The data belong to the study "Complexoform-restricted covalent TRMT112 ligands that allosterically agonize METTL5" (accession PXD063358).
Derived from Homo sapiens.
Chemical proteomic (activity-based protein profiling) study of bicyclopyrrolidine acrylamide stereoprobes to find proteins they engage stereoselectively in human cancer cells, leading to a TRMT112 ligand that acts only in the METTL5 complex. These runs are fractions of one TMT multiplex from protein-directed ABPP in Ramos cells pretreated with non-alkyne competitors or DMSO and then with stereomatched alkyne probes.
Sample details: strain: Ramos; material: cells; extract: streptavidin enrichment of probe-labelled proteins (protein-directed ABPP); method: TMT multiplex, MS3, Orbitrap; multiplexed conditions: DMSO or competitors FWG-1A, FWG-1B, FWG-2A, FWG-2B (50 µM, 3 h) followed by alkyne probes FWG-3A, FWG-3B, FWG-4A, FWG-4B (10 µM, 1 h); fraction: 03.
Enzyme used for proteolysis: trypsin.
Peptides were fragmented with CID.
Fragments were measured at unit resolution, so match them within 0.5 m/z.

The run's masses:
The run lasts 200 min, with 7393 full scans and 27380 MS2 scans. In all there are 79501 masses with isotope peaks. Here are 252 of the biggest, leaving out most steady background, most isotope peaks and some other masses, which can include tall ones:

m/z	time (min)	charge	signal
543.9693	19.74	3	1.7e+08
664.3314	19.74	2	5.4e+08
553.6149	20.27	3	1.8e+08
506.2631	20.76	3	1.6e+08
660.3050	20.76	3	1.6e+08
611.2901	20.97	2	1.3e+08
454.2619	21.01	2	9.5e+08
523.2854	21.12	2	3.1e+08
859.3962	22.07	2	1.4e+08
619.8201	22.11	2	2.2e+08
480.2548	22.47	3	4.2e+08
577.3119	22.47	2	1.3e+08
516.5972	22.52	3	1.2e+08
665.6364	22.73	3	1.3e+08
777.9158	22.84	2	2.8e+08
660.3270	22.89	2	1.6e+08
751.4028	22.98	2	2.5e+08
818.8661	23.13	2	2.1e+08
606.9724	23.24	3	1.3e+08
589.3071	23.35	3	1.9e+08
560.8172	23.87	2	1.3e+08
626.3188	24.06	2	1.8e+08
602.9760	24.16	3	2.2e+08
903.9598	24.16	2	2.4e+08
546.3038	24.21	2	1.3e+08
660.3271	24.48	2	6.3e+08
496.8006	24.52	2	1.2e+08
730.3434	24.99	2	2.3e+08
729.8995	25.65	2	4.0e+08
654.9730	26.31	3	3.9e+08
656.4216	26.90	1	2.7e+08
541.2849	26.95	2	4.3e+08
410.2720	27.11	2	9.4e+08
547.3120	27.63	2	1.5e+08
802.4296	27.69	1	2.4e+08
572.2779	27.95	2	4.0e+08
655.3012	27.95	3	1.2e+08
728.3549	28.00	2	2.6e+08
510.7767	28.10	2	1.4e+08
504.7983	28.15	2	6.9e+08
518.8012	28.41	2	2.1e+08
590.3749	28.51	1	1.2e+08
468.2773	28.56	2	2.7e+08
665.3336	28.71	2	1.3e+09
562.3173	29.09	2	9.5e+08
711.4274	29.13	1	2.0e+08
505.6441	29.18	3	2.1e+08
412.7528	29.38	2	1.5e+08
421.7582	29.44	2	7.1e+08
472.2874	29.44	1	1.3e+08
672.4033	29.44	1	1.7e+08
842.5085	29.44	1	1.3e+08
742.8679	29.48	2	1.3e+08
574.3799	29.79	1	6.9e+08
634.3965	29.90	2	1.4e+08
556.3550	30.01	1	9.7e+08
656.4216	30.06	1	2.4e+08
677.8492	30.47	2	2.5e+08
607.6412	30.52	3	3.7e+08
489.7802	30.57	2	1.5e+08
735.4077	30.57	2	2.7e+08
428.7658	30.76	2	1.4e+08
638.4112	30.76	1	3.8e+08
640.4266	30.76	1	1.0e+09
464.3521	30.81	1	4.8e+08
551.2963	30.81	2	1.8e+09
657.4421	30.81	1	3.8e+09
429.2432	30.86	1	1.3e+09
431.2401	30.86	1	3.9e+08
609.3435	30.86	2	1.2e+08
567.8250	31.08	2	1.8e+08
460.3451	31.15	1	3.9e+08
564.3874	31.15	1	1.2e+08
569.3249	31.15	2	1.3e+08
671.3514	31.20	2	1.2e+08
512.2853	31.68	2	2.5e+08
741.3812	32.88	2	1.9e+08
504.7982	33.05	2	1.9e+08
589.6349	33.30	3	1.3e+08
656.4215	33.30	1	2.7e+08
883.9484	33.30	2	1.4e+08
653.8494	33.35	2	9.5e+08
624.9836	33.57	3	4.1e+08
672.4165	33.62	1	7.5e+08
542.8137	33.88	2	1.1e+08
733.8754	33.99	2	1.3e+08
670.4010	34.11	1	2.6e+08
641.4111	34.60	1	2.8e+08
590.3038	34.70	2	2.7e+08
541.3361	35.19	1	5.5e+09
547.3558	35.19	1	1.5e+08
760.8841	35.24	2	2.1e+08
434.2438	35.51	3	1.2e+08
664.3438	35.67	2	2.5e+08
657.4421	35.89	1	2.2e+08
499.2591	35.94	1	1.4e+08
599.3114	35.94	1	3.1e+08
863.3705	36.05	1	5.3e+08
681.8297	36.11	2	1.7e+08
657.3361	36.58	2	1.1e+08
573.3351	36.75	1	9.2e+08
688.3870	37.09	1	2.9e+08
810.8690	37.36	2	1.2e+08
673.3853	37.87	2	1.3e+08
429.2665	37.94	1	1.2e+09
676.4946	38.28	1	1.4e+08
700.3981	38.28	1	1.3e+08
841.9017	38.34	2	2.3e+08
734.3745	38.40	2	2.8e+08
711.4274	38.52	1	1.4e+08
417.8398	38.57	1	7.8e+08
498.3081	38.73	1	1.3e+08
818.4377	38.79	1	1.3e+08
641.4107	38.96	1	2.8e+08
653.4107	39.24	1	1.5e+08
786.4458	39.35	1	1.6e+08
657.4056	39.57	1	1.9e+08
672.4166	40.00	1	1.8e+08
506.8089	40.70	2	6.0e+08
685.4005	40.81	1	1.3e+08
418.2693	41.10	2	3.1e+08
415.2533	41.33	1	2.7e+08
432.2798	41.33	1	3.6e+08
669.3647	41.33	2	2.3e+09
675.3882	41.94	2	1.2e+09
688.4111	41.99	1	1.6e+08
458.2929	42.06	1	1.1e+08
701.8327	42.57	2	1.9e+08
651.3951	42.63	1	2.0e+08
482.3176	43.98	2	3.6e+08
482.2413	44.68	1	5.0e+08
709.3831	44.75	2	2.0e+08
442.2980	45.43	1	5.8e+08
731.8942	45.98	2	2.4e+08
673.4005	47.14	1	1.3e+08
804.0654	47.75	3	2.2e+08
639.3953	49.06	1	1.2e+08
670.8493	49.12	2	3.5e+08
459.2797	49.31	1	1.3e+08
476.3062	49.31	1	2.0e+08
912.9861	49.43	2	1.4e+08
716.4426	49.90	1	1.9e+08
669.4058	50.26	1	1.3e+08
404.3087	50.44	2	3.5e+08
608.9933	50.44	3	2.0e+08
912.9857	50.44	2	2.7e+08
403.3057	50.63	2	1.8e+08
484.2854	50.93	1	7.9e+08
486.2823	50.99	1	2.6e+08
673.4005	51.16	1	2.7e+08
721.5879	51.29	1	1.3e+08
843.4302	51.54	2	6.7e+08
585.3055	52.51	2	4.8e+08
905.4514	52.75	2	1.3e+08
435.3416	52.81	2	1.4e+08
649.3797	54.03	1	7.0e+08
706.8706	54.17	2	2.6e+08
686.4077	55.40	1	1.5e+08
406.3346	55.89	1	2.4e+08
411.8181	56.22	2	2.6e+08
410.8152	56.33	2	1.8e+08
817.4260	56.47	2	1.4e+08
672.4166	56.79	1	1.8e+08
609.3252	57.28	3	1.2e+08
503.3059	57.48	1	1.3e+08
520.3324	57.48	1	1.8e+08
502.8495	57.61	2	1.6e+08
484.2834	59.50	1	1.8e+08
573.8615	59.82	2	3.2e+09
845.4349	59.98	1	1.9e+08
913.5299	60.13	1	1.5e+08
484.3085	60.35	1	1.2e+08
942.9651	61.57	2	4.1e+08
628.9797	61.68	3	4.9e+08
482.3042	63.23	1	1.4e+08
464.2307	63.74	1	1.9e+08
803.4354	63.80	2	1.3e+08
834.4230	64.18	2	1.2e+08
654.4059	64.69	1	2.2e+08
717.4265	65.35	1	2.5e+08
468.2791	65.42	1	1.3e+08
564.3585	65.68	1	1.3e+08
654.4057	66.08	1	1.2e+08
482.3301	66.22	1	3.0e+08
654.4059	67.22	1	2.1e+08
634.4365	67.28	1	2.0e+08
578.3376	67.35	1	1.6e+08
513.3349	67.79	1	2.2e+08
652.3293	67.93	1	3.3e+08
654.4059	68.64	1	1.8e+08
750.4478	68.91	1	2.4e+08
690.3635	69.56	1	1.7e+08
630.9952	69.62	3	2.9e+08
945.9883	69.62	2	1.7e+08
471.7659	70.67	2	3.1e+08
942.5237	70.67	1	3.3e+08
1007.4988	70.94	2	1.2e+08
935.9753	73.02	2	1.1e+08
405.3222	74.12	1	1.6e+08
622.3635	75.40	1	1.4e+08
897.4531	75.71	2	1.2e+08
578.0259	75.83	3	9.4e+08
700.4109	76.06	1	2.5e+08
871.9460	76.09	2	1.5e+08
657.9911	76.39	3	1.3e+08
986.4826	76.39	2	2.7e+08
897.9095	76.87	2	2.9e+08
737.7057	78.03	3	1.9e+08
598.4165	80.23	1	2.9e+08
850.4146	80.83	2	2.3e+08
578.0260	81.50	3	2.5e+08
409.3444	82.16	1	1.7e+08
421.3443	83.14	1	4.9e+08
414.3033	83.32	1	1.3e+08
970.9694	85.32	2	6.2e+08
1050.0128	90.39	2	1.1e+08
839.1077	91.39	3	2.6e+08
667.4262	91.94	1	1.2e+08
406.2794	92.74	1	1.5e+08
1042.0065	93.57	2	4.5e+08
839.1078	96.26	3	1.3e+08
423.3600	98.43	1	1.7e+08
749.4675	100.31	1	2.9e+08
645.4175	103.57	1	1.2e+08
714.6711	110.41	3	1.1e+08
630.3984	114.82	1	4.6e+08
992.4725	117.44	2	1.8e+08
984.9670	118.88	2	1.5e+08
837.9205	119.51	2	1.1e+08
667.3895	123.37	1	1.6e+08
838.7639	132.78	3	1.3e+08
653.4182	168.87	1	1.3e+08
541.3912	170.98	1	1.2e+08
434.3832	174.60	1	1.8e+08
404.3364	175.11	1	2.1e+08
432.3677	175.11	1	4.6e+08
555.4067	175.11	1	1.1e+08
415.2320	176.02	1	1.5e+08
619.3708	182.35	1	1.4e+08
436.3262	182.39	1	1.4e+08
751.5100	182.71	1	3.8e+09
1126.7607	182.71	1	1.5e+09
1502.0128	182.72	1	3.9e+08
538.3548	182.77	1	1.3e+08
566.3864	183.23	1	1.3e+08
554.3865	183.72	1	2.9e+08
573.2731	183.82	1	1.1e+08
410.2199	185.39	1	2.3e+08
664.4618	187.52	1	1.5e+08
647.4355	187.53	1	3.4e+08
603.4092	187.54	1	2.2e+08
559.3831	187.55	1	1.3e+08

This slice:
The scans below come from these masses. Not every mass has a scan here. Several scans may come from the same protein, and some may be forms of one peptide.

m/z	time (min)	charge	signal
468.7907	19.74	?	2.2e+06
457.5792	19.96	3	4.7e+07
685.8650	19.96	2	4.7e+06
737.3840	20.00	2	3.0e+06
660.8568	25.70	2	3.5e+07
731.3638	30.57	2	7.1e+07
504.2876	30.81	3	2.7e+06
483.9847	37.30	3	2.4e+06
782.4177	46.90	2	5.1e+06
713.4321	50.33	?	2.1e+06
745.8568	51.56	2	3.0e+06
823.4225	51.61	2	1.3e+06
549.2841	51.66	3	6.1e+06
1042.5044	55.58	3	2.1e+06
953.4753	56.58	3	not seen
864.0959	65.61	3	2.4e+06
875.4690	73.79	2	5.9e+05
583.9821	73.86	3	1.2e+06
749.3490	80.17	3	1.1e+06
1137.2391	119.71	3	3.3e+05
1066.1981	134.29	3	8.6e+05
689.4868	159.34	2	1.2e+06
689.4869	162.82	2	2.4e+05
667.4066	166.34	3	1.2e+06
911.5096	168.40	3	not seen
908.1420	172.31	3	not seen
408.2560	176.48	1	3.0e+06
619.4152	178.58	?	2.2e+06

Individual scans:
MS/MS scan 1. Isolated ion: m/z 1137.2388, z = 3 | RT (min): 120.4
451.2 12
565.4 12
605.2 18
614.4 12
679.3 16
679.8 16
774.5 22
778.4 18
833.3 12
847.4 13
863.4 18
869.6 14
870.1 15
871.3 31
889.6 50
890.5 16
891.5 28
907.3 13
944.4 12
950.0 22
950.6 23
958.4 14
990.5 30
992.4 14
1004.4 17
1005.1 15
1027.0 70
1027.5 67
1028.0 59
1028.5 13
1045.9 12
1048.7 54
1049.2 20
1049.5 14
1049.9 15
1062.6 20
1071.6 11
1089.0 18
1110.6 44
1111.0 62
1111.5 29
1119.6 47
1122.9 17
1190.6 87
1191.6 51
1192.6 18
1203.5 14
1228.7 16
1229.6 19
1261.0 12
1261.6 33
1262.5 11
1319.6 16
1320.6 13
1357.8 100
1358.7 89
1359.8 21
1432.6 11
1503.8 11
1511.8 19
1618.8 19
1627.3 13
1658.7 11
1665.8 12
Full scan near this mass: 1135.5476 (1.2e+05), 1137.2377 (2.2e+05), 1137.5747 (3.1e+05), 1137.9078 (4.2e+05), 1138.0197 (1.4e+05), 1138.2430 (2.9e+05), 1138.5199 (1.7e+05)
Top candidate: (+304.21)-GRELEPELEPGPGPGSALEPGEEFEIVDR - 90%
Source protein: RUN and FYVE domain-containing protein 1 (RUFY1, Q96T51)
What each peak is: 614.4: y5-NH3, 679.3: b9++, 778.4: y6, 889.6: b5, 890.5: b5 M+1, 907.3: y7, 950.0: y18++, 1027.0: y20++, 1111.0: b19++, 1190.6: y10, 1191.6: y10 M+1, 1228.7: b8, 1261.6: y24++, 1319.6: y11, 1320.6: y11 M+1, 1357.8: b9, 1358.7: b9 M+1, 1432.6: y12, 1503.8: y13, 1511.8: b11, 1618.8: b28++, 1665.8: b13

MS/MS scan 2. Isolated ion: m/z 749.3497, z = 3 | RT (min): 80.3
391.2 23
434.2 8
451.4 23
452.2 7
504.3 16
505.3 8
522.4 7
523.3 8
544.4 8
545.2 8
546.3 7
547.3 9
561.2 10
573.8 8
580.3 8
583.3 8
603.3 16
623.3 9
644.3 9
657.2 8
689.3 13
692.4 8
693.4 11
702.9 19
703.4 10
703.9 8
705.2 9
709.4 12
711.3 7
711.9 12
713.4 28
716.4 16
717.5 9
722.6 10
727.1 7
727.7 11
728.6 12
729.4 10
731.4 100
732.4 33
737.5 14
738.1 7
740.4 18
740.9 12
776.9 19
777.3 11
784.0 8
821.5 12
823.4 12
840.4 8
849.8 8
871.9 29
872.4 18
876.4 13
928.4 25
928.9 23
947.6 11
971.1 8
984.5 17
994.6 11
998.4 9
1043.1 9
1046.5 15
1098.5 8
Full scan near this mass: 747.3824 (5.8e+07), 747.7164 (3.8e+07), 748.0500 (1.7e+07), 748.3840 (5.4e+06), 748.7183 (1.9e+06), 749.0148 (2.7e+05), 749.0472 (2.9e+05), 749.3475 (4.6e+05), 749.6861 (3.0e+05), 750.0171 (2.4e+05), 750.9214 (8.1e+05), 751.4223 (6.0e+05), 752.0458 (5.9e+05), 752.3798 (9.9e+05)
Top candidate: (+304.21)-EFQC(+57.02)EDGEAC(+57.02)IVLSER - 90%
Source protein: Sortilin-related receptor (SORL1, Q92673)
What each peak is: 391.2: y3, 434.2: b1, 504.3: y4, 603.3: y5, 689.3: y12++, 692.4: b3-NH3, 709.4: b3, 716.4: y6, 717.5: y6 M+1, 871.9: b12++, 876.4: y7, 928.4: b13++, 947.6: y8, 998.4: b5

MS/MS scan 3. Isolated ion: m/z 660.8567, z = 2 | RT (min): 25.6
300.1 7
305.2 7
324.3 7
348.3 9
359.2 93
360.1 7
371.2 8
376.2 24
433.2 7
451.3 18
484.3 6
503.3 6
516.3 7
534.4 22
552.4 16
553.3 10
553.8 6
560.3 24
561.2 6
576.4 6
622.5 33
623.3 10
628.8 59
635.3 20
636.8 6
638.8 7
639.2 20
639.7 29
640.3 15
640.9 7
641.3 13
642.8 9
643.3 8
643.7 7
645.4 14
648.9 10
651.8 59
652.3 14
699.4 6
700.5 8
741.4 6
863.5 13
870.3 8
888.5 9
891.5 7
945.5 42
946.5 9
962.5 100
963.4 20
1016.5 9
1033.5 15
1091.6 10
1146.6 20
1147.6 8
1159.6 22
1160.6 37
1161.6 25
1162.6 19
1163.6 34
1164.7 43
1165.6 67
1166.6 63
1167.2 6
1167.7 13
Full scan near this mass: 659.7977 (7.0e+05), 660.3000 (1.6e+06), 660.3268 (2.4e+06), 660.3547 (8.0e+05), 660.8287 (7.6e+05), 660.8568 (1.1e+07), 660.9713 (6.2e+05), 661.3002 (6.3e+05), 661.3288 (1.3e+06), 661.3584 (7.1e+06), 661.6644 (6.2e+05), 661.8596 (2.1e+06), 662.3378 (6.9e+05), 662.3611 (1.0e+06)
Top candidate: (+304.21)-AGTEPSDAIR - 99%
Source protein: Pachytene checkpoint protein 2 homolog (TRIP13, Q15645)
What each peak is: 348.3: a1, 359.2: y3, 360.1: y3 M+1, 376.2: b1, 433.2: b2, 516.3: b3-H2O, 534.4: b3, 635.3: a4, 645.4: b4-H2O, 651.8: parent-H2O++, 888.5: y8, 945.5: y9, 946.5: y9 M+1, 962.5: b7, 963.4: b7 M+1, 1033.5: b8, 1146.6: b9, 1147.6: b9 M+1

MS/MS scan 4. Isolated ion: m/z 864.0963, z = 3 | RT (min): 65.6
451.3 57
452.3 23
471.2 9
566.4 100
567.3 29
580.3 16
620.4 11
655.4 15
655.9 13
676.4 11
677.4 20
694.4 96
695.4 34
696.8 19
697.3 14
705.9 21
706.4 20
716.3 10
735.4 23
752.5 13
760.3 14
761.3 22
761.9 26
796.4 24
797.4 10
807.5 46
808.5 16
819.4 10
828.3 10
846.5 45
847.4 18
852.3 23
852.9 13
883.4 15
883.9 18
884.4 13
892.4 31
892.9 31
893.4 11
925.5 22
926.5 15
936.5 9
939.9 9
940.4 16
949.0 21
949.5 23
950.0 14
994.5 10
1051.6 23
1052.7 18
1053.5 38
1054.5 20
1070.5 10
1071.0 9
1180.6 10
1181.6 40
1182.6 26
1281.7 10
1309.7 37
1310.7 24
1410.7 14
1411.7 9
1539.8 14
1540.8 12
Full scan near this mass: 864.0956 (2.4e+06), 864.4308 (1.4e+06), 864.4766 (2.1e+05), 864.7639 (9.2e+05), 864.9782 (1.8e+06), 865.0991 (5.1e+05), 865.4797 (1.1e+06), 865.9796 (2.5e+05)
Top candidate: (+304.21)-FQSEEQQQTEDELQDK(+304.21) - 99%
Source protein: Beta-casein (CSN2, P02666, Bos taurus), a common contaminant
What each peak is: 451.3: y1, 566.4: y2, 567.3: y2 M+1, 580.3: b2, 655.4: b8++, 676.4: y3-H2O, 677.4: y3-NH3, 694.4: y3, 695.4: y3 M+1, 705.9: b9++ or y9++, 796.4: b4, 797.4: b4 M+1, 807.5: y4, 808.5: y4 M+1, 892.4: b12++, 925.5: b5, 926.5: b5 M+1, 936.5: y5, 939.9: b13-H2O++, 949.0: b13++, 1051.6: y6, 1052.7: y6 M+1, 1053.5: b6, 1054.5: b6 M+1, 1180.6: y7, 1181.6: b7, 1182.6: b7 M+1, 1281.7: y8, 1309.7: b8, 1310.7: b8 M+1, 1410.7: b9, 1411.7: b9 M+1, 1539.8: b10, 1540.8: b10 M+1

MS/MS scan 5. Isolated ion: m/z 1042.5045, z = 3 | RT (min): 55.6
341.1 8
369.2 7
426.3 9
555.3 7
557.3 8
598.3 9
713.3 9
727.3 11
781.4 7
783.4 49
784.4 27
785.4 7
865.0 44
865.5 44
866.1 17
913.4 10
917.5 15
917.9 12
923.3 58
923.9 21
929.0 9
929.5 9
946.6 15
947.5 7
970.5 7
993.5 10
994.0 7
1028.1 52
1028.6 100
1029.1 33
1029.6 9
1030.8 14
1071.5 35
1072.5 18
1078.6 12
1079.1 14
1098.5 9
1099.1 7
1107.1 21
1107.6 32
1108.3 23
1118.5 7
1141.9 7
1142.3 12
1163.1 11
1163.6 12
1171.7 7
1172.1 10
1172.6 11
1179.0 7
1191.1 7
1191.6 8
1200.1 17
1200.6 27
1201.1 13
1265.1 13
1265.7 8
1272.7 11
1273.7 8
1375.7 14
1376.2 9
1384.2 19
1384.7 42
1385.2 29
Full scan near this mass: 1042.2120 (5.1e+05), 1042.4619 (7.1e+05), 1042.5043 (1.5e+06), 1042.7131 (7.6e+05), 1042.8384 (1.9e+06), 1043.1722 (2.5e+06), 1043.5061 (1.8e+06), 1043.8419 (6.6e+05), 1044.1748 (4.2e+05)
Top candidate: (+42.01)-SASAPAAEGEGTPTQPASEK(+304.21)EPEMPGPR - 99%
Source protein: Protein DEK (DEK, P35659)
What each peak is: 341.1: b4-H2O, 426.3: y4, 557.3: y5, 598.3: b7, 727.3: b8, 783.4: y7, 865.0: y13++, 913.4: b10, 923.3: y24+++, 929.0: y14++, 970.5: b11, 1028.1: y16++, 1071.5: b12, 1072.5: b12 M+1, 1078.6: y17++, 1107.1: y18++, 1171.7: y19++, 1191.1: y20-H2O++, 1200.6: y20++, 1265.1: y21++, 1384.2: y24++

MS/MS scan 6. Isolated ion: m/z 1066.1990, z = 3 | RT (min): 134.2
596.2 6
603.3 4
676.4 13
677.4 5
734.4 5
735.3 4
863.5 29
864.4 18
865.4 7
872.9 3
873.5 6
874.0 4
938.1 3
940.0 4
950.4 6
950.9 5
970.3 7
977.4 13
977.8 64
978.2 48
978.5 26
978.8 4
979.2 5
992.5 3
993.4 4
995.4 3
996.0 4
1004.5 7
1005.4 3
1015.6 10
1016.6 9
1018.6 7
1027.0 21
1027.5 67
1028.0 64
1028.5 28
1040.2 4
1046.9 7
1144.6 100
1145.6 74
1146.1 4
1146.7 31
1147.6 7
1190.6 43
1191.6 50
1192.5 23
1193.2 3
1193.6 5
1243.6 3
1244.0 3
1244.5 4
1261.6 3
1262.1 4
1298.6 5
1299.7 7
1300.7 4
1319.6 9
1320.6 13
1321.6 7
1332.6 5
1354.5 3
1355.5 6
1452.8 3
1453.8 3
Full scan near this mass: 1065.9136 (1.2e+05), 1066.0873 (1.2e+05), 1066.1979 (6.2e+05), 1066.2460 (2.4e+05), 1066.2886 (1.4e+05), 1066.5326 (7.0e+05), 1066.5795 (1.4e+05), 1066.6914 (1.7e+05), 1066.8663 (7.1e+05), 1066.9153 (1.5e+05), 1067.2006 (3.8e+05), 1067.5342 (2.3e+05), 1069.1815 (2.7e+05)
Against scan 1, the neutral mass is about 213.12 Da lighter. Recurring here: that scan's y10 and y11. Shifted by that mass: that scan's b5 to 676.4 (b3 here), b8 to 1015.6 (b6 here), b9 to 1144.6 (b7 here), b11 to 1298.6 (b9 here), b13 to 1452.8 (b11 here).
Top candidate: (+304.21)-ELEPELEPGPGPGSALEPGEEFEIVDR - 90%
Source protein: RUN and FYVE domain-containing protein 1 (RUFY1, Q96T51)
What each peak is: 676.4: b3, 677.4: b3 M+1, 872.9: y16++, 978.2: y19++, 1015.6: b6, 1027.5: y20++, 1144.6: b7, 1190.6: y10, 1298.6: b9, 1319.6: y11, 1452.8: b11, 1453.8: b11 M+1

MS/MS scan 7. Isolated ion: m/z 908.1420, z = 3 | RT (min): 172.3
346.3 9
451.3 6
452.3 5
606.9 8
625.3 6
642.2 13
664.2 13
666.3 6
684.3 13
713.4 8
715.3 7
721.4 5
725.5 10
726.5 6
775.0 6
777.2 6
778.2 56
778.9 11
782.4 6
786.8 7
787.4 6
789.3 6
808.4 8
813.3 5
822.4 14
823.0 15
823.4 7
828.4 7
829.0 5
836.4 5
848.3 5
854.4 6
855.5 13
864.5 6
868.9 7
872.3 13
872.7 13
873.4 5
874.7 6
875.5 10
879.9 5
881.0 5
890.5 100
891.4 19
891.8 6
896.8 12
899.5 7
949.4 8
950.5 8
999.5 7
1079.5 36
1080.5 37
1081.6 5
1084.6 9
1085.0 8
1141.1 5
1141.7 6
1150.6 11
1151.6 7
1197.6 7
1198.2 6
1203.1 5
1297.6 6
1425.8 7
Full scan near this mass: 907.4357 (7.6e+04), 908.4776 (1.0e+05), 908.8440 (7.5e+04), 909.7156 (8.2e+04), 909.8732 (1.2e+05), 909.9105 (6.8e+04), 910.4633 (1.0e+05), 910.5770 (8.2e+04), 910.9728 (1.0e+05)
Top candidate: (+304.21)-APPWVPAMGFTLAPSLGC(+57.02)FVGSR - 60%
Source protein: Translocator protein (TSPO, P30536), if the peptide is right
What each peak is: 725.5: y6, 778.2: b12-H2O++, 782.4: y7, 823.0: b13++, 855.5: b5, 999.5: b17++, 1079.5: y10, 1150.6: y11, 1151.6: y11 M+1

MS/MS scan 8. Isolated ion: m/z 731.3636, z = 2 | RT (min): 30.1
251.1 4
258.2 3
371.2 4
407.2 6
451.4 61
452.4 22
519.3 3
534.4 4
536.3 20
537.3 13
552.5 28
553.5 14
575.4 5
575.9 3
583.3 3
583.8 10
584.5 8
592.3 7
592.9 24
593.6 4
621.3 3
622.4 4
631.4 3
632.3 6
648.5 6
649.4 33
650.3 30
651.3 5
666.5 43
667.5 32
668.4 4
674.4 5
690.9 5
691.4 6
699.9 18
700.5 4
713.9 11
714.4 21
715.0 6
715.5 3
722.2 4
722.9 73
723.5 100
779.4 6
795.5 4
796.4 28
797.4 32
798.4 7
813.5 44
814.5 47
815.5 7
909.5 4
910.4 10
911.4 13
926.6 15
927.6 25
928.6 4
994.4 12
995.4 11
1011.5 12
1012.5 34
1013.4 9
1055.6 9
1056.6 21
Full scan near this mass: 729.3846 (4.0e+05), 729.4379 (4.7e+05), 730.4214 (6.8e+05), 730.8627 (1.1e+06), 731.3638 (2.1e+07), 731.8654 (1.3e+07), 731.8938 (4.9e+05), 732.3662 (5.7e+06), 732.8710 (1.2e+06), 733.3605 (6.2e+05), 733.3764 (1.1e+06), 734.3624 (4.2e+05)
Top candidate: DYQELM(+15.99)NTK(+304.21) - 99%
Source protein: Keratin, type II cytoskeletal 1 (KRT1, P04264) (or a close relative), a common contaminant
What each peak is: 251.1: a2, 407.2: b3, 451.4: y1, 452.4: y1 M+1, 519.3: b4-NH3, 534.4: y2-H2O, 536.3: b4, 552.5: y2, 553.5: y2 M+1, 592.3: y7++, 621.3: a5, 631.4: b5-H2O, 632.3: b5-NH3, 648.5: y3-H2O, 649.4: b5, 666.5: y3, 779.4: b6-NH3, 795.5: y4-H2O, 796.4: b6, 813.5: y4, 909.5: y5-NH3, 910.4: b7, 926.6: y5, 994.4: b8-NH3, 1011.5: b8, 1055.6: y6

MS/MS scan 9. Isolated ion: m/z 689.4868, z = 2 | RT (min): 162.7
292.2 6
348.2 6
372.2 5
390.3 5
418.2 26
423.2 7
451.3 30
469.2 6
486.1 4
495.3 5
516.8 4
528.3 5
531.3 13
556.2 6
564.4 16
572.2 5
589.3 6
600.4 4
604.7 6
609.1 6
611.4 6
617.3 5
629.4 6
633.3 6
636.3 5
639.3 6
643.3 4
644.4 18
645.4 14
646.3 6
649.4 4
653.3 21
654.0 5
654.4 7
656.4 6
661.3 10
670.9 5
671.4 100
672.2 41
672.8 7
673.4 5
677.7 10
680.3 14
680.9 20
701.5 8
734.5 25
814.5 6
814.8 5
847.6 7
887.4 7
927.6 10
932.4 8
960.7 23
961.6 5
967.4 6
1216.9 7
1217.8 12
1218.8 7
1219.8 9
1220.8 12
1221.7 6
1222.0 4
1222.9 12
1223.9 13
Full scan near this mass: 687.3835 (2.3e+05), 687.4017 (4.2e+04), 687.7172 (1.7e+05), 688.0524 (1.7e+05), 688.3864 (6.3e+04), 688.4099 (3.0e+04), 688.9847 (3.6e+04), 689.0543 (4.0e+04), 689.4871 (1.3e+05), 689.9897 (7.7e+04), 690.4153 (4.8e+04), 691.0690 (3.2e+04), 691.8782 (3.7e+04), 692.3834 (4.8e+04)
Top candidate: (+304.21)-ILIAVLK(+304.21) - 45% or (+304.21)-LLLAVLK(+304.21) - 45%
Leucine and isoleucine cannot be told apart here.
Source protein: Olfactory receptor 1L3 (OR1L3, Q8NH93) (or a close relative)
What each peak is (first sequence): 390.3: a1, 418.2: b1, 451.3: y1, 531.3: b2, 564.4: y2, 644.4: b3, 680.3: parent-H2O++, 734.5: y4, 814.5: b5, 847.6: y5, 927.6: b6, 960.7: y6, 961.6: y6 M+1

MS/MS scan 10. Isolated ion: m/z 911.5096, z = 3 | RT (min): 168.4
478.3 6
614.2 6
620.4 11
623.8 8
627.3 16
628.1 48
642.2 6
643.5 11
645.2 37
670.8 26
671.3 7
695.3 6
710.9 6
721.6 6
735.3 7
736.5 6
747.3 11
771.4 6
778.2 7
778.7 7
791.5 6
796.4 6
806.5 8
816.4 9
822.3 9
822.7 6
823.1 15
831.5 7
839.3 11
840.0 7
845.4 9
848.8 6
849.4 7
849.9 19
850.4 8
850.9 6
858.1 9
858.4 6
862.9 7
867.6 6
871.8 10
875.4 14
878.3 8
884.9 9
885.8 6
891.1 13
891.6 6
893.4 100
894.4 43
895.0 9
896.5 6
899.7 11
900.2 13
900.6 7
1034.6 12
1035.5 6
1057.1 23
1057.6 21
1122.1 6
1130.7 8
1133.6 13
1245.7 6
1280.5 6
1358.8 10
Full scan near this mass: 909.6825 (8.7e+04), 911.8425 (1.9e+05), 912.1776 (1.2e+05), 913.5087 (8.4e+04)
Top candidate: (+304.21)-QIAAQTNLTLLQVNNWFINAR - 90%
Source protein: Homeobox protein PKNOX1 (PKNOX1, P55347) (or a close relative)
What each peak is: 620.4: y5, 806.5: y6, 816.4: b5, 849.9: b13++, 899.7: y15-H2O++ or b6-H2O, 1034.6: y8, 1035.5: y8 M+1, 1057.1: b16++, 1130.7: b17++, 1133.6: y9, 1245.7: b9, 1358.8: b10

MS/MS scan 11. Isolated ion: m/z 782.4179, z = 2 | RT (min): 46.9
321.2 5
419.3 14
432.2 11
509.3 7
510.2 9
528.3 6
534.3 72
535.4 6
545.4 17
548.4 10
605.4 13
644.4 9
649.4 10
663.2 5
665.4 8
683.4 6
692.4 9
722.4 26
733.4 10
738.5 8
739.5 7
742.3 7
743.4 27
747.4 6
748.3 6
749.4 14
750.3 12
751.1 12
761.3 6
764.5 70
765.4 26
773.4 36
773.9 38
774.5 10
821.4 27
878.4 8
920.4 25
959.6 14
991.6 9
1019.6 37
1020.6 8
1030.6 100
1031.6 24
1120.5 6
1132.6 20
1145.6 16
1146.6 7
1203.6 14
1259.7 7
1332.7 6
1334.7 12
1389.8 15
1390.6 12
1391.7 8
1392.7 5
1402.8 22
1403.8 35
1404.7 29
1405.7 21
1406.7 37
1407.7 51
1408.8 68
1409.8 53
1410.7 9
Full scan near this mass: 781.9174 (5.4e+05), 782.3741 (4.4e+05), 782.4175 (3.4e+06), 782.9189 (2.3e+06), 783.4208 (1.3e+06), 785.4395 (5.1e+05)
Top candidate: (+304.21)-NDASEVVLAGER - 99%
Source protein: E3 ubiquitin-protein ligase UHRF1 (UHRF1, Q96T88)
What each peak is: 419.3: b1, 432.2: y4, 528.3: y5-NH3, 534.3: b2, 535.4: b2 M+1, 545.4: y5, 605.4: b3, 644.4: y6, 692.4: b4, 743.4: y7, 773.4: parent-H2O++, 821.4: b5, 920.4: b6, 959.6: y9, 991.6: a7, 1019.6: b7, 1020.6: b7 M+1, 1030.6: y10, 1031.6: y10 M+1, 1132.6: b8, 1145.6: y11, 1146.6: y11 M+1, 1203.6: b9, 1389.8: b11, 1390.6: b11 M+1

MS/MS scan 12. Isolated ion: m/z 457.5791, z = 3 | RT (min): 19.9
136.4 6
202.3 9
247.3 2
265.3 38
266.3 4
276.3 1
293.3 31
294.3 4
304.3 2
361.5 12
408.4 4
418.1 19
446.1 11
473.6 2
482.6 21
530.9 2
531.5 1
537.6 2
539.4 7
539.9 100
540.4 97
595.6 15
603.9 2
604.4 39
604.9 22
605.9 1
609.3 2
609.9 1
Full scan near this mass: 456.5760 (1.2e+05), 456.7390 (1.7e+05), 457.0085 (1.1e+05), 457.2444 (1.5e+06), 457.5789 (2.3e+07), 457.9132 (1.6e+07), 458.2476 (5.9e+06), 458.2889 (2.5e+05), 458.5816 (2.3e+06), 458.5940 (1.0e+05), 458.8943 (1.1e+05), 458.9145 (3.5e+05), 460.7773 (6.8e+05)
Top candidate: YEDEINK(+304.21)R - 99%
Source protein: Keratin, type II cytoskeletal 1 (KRT1, P04264) (or a close relative), a common contaminant
What each peak is: 265.3: a2, 293.3: b2, 361.5: y3++, 408.4: b3, 418.1: y4++, 473.6: y5-H2O++, 482.6: y5++, 539.9: y6++, 595.6: y7-H2O++, 604.4: y7++

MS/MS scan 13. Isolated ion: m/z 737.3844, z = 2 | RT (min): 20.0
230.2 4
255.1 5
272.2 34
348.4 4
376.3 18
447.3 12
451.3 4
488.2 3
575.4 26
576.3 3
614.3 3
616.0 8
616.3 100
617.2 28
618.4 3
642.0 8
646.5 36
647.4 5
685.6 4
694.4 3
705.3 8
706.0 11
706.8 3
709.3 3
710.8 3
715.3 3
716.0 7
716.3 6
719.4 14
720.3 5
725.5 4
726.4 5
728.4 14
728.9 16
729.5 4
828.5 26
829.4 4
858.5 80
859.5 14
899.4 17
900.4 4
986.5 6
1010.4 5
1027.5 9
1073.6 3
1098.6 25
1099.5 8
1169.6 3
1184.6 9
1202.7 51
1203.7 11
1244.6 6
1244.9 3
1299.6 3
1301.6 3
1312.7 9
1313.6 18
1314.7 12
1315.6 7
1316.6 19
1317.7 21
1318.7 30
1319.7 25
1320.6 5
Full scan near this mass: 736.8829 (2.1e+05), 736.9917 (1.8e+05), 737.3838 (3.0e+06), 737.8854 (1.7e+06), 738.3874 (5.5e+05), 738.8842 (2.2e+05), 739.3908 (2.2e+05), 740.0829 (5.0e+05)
Top candidate: (+304.21)-AAQAPDGASEPR - 99%
Source protein: Breakpoint cluster region protein (BCR, P11274)
What each peak is: 255.1: y2-NH3, 272.2: y2, 348.4: a1, 376.3: b1, 447.3: b2, 488.2: y4, 575.4: b3, 576.3: b3 M+1, 616.3: y6, 617.2: y6 M+1, 646.5: b4, 647.4: b4 M+1, 725.5: b5-H2O, 726.4: b5-NH3, 728.4: parent-H2O++, 828.5: y8, 829.4: y8 M+1, 858.5: b6, 859.5: b6 M+1, 899.4: y9, 900.4: y9 M+1, 986.5: b8, 1010.4: y10-NH3, 1027.5: y10, 1073.6: b9, 1098.6: y11, 1099.5: y11 M+1, 1184.6: b10-H2O, 1202.7: b10, 1203.7: b10 M+1, 1299.6: b11

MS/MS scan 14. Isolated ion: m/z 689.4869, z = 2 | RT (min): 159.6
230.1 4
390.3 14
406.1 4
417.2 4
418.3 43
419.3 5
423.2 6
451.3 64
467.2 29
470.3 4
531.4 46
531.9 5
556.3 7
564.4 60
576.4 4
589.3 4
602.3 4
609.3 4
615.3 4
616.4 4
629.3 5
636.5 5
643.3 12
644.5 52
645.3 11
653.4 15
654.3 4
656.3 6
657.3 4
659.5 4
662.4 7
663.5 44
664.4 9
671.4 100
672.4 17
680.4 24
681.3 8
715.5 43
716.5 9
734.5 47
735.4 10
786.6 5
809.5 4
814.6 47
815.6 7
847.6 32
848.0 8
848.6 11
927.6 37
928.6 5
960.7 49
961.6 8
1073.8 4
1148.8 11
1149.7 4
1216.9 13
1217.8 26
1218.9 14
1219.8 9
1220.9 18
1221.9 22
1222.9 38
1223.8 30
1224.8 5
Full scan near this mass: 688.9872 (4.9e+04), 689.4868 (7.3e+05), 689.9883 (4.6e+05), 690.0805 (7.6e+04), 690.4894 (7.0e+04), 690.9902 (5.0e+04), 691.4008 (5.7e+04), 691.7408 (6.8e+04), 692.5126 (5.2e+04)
Top candidate: (+304.21)-ILIAVLK(+304.21) - 50% or (+304.21)-LLLAVLK(+304.21) - 50%
Leucine and isoleucine cannot be told apart here.
Source protein: Olfactory receptor 1L3 (OR1L3, Q8NH93) (or a close relative)
What each peak is (first sequence): 390.3: a1, 418.3: b1, 419.3: b1 M+1, 451.3: y1, 531.4: b2, 564.4: y2, 644.5: b3, 645.3: b3 M+1, 663.5: y3, 664.4: y3 M+1, 680.4: parent-H2O++, 715.5: b4, 716.5: b4 M+1, 734.5: y4, 735.4: y4 M+1, 786.6: a5, 814.6: b5, 815.6: b5 M+1, 847.6: y5, 927.6: b6, 928.6: b6 M+1, 960.7: y6, 961.6: y6 M+1

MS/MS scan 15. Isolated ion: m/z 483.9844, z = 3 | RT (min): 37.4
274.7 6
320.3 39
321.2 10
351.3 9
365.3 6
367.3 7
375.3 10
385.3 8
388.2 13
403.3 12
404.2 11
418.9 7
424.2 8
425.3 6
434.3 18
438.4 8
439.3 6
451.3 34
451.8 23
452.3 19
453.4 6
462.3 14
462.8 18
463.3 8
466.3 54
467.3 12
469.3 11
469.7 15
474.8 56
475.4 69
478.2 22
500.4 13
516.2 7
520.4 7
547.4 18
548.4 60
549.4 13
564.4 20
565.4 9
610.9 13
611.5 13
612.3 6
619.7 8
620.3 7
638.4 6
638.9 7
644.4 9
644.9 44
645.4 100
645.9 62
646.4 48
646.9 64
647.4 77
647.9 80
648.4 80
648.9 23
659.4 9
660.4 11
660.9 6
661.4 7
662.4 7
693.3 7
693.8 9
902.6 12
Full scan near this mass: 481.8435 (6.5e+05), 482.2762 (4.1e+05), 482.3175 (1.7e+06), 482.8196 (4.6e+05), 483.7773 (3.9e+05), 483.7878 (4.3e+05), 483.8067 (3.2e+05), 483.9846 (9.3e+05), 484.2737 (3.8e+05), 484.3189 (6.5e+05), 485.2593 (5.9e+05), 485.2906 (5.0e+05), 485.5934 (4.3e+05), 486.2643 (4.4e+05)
Top candidate: (+304.21)-NTRLLPK(+304.21) - 85%
Source protein: Mis18-binding protein 1 (MIS18BP1, Q6P0N0)
What each peak is: 274.7: y2++, 388.2: y4++, 434.3: y1-NH3, 451.3: y1, 451.8: b5++, 466.3: y5++, 478.2: parent-H2O+++, 500.4: b6++, 516.2: y6++, 520.4: b2, 548.4: y2, 549.4: y2 M+1, 644.4: y3-NH3, 648.4: a3, 659.4: b3-NH3, 902.6: b5

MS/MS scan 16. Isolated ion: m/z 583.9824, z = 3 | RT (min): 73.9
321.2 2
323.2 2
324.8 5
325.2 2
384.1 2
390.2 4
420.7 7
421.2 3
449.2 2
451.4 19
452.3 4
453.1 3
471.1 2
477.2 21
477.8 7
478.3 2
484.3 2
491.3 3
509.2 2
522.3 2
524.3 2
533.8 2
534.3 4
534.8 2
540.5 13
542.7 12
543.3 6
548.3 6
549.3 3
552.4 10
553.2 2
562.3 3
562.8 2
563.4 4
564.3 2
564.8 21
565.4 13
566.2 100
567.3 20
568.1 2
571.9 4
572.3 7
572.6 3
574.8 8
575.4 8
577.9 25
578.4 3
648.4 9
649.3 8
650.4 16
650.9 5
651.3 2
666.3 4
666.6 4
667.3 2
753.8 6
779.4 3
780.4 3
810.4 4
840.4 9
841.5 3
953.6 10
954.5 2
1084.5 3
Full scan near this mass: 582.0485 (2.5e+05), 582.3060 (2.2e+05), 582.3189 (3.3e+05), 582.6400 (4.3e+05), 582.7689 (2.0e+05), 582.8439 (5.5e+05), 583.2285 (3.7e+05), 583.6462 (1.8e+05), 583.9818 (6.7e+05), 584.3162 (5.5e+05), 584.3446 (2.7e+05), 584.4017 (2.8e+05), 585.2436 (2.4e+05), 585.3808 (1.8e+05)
Relative to scan 8, this peptide measures about 288.21 Da heavier. Recurring here: scan 8's y1, y2 and y3. Moved by the same mass: scan 8's b6 to 1084.5.
Top candidate: (+304.21)-DYQELMNTK(+304.21) - 99%
Source protein: Keratin, type II cytoskeletal 1 (KRT1, P04264) (or a close relative), a common contaminant
What each peak is: 420.7: b4++, 451.4: y1, 452.3: y1 M+1, 477.2: b5++, 542.7: b6++, 552.4: y2, 553.2: y2 M+1, 565.4: b2-H2O, 577.9: parent-H2O+++, 648.4: y3-H2O, 650.4: b8++, 666.6: y3, 779.4: y4-H2O, 840.4: b4, 841.5: b4 M+1, 953.6: b5, 954.5: b5 M+1, 1084.5: b6

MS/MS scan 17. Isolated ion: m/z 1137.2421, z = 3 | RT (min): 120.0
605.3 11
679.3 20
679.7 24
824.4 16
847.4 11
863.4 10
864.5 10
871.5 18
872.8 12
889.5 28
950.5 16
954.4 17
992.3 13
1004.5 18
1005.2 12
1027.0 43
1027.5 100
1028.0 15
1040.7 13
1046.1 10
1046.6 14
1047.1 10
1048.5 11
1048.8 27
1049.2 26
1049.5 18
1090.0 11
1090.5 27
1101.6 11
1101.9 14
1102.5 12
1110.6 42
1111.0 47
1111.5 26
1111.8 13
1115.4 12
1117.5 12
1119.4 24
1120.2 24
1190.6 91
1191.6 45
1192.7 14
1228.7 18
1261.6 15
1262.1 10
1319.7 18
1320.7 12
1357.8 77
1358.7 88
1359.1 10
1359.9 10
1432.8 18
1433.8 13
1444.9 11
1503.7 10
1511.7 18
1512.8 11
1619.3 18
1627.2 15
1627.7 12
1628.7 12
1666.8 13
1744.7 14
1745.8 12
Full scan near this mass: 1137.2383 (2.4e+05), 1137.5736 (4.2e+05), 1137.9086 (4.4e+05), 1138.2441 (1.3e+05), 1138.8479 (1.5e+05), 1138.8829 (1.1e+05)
Same precursor as scan 1 and at about the same time. Recurring here: that scan's b9, b9++, b19++, y10, y11, y12, y13 and y20++.
Top candidate: (+304.21)-GRELEPELEPGPGPGSALEPGEEFEIVDR - 90%
Source protein: RUN and FYVE domain-containing protein 1 (RUFY1, Q96T51)
What each peak is: 679.3: b9++, 824.4: y15++, 871.5: b5-H2O, 889.5: b5, 1027.0: y20++, 1046.1: b18++, 1101.6: b19-H2O++, 1111.0: b19++, 1190.6: y10, 1191.6: y10 M+1, 1228.7: b8, 1319.7: y11, 1320.7: y11 M+1, 1357.8: b9, 1432.8: y12, 1433.8: y12 M+1, 1503.7: y13, 1511.7: b11 or b26++, 1744.7: y16, 1745.8: y16 M+1

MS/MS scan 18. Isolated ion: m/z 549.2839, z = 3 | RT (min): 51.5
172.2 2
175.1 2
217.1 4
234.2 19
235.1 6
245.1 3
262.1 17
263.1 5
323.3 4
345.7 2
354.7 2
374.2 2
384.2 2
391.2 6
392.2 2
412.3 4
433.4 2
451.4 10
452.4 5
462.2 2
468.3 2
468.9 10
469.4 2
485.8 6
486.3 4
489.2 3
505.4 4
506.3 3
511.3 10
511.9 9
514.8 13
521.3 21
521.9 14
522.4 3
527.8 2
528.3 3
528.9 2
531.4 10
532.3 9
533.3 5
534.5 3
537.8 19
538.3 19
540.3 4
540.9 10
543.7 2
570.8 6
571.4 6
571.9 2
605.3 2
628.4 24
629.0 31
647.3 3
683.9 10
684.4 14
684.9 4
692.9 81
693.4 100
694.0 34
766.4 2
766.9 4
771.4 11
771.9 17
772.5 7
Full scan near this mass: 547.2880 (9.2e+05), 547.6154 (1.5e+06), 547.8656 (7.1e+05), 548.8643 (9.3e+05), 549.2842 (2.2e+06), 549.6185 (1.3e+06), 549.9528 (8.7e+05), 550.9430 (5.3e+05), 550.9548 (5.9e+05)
Top candidate: (+304.21)-QM(+15.99)QDDEQK(+304.21) - 90%
Source protein: Paralemmin-1 (PALM, O75781)
What each peak is: 451.4: y1

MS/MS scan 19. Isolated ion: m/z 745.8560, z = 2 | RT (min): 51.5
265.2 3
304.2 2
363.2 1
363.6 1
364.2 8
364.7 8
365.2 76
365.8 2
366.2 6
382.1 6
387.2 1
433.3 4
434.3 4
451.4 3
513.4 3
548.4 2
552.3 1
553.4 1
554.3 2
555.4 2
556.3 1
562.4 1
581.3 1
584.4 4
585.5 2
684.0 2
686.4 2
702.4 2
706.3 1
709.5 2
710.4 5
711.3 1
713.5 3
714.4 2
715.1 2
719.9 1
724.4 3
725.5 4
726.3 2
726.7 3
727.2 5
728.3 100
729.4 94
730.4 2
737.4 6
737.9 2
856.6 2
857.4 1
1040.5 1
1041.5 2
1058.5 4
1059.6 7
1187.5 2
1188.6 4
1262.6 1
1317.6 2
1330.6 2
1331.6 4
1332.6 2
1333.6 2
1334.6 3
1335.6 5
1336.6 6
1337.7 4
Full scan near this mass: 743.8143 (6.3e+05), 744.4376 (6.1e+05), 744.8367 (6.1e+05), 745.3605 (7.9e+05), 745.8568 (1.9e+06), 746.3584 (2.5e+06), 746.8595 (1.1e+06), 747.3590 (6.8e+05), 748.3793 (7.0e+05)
Top candidate: (+304.21)-EQFFSDEER - 90%
Source protein: Mis18-binding protein 1 (MIS18BP1, Q6P0N0)
What each peak is: 304.2: y2, 433.3: y3, 434.3: b1, 1041.5: b6-NH3, 1058.5: b6

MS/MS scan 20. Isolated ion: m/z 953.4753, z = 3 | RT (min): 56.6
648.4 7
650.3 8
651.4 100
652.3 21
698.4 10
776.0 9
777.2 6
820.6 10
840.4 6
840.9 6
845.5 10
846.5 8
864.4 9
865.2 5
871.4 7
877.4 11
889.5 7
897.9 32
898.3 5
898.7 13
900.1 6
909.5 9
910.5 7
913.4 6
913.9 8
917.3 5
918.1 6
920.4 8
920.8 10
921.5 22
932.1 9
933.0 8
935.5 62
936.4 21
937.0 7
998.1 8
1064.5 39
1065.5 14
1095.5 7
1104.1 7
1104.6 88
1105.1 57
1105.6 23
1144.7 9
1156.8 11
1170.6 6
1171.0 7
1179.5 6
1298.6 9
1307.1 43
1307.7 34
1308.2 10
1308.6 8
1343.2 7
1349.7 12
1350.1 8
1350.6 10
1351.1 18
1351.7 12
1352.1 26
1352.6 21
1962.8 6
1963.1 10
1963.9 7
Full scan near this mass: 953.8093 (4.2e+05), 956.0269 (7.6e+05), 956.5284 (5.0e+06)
Top candidate: (+304.21)-SSGDPEQIK(+304.21)EDSLSEESADAR - 99%
Source protein: Serine/threonine-protein kinase RIO2 (RIOK2, Q9BVS4)
What each peak is: 648.4: y6, 651.4: b4, 652.3: b4 M+1, 776.0: b9++, 840.9: b10++, 864.4: y8, 865.2: y8 M+1, 877.4: b6, 897.9: b11++, 998.1: b13++, 1064.5: y10, 1065.5: y10 M+1, 1095.5: y17-H2O++, 1104.6: y17++, 1170.6: b16++, 1179.5: y11, 1298.6: b19-H2O++ or b19-NH3++, 1307.1: b19++

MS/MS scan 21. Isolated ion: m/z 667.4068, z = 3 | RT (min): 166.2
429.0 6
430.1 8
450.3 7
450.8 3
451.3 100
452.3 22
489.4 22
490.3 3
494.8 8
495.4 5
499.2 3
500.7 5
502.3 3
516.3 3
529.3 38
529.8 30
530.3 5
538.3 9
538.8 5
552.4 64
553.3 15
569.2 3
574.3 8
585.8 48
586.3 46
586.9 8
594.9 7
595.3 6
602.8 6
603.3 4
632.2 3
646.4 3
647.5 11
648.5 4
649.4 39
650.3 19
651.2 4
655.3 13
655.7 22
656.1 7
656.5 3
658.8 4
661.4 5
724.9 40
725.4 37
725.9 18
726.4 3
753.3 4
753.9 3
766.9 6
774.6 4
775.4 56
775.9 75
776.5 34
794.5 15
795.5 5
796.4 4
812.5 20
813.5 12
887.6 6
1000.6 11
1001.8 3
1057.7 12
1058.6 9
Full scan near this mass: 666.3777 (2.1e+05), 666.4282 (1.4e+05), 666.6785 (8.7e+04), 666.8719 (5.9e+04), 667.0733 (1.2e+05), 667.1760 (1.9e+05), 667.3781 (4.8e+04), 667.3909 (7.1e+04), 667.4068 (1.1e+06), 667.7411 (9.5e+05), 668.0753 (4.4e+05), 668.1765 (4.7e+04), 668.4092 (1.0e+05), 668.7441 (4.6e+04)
Top candidate: (+304.21)-TALLAIIGFM(+15.99)PTK(+304.21) - 99%
Source protein: Ubiquitin-conjugating enzyme E2 J1 (UBE2J1, Q9Y385)
What each peak is: 451.3: y1, 452.3: y1 M+1, 529.3: b8++, 552.4: y2, 553.3: y2 M+1, 649.4: y3, 650.3: y3 M+1, 724.9: b11++, 774.6: b5, 775.9: b12++, 887.6: b6, 1000.6: b7 or y6, 1057.7: b8, 1058.6: b8 M+1

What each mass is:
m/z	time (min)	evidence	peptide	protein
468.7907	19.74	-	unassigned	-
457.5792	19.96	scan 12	YEDEINK(+304.21)R	KRT1 (or a close relative), a contaminant
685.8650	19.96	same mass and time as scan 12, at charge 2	YEDEINK(+304.21)R	KRT1 (or a close relative), a contaminant
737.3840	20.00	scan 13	(+304.21)-AAQAPDGASEPR	BCR
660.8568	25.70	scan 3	(+304.21)-AGTEPSDAIR	TRIP13
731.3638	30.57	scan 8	DYQELM(+15.99)NTK(+304.21)	KRT1 (or a close relative), a contaminant
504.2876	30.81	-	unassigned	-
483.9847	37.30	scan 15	(+304.21)-NTRLLPK(+304.21)	MIS18BP1
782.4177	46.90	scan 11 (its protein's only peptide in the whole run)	(+304.21)-NDASEVVLAGER	UHRF1 (rests on one peptide)
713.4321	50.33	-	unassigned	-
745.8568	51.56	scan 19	(+304.21)-EQFFSDEER	MIS18BP1
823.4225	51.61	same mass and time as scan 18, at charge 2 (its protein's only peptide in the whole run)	(+304.21)-QM(+15.99)QDDEQK(+304.21)	PALM (rests on one peptide)
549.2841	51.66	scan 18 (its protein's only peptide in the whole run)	(+304.21)-QM(+15.99)QDDEQK(+304.21)	PALM (rests on one peptide)
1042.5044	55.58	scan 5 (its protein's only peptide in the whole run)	(+42.01)-SASAPAAEGEGTPTQPASEK(+304.21)EPEMPGPR	DEK (rests on one peptide)
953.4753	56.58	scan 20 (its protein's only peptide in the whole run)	(+304.21)-SSGDPEQIK(+304.21)EDSLSEESADAR	RIOK2 (rests on one peptide)
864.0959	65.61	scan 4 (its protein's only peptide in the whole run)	(+304.21)-FQSEEQQQTEDELQDK(+304.21)	CSN2 of Bos taurus, a contaminant (rests on one peptide)
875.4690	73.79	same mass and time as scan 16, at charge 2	(+304.21)-DYQELMNTK(+304.21)	KRT1 (or a close relative), a contaminant
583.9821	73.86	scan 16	(+304.21)-DYQELMNTK(+304.21)	KRT1 (or a close relative), a contaminant
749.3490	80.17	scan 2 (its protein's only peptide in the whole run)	(+304.21)-EFQC(+57.02)EDGEAC(+57.02)IVLSER	SORL1 (rests on one peptide)
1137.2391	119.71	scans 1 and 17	(+304.21)-GRELEPELEPGPGPGSALEPGEEFEIVDR	RUFY1
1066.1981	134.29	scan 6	(+304.21)-ELEPELEPGPGPGSALEPGEEFEIVDR	RUFY1
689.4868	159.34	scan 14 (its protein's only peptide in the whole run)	(+304.21)-ILIAVLK(+304.21) (I or L uncertain)	OR1L3 (or a close relative) (rests on one peptide)
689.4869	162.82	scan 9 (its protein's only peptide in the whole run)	(+304.21)-ILIAVLK(+304.21) (I or L uncertain)	OR1L3 (or a close relative) (rests on one peptide)
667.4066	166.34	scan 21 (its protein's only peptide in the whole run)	(+304.21)-TALLAIIGFM(+15.99)PTK(+304.21)	UBE2J1 (rests on one peptide)
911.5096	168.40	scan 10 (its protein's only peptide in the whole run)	(+304.21)-QIAAQTNLTLLQVNNWFINAR	PKNOX1 (or a close relative) (rests on one peptide)
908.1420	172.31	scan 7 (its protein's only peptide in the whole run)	(+304.21)-APPWVPAMGFTLAPSLGC(+57.02)FVGSR (uncertain)	TSPO, if the peptide is right (rests on one peptide)
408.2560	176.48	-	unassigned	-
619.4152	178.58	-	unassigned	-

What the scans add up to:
- Scans 1, 6 and 17: 2 peptides of RUN and FYVE domain-containing protein 1 (RUFY1, Q96T51). These scans cover residues 13-41 of its 708 residues.
- Scans 8, 12 and 16: 2 peptides of Keratin, type II cytoskeletal 1 (KRT1, P04264), a common contaminant. These scans cover residues 270-277 and 464-472 of its 644 residues. 1 of the peptides could also come from a close relative.
- Scans 15 and 19: 2 peptides of Mis18-binding protein 1 (MIS18BP1, Q6P0N0). These scans cover residues 630-638 and 744-750 of its 1132 residues.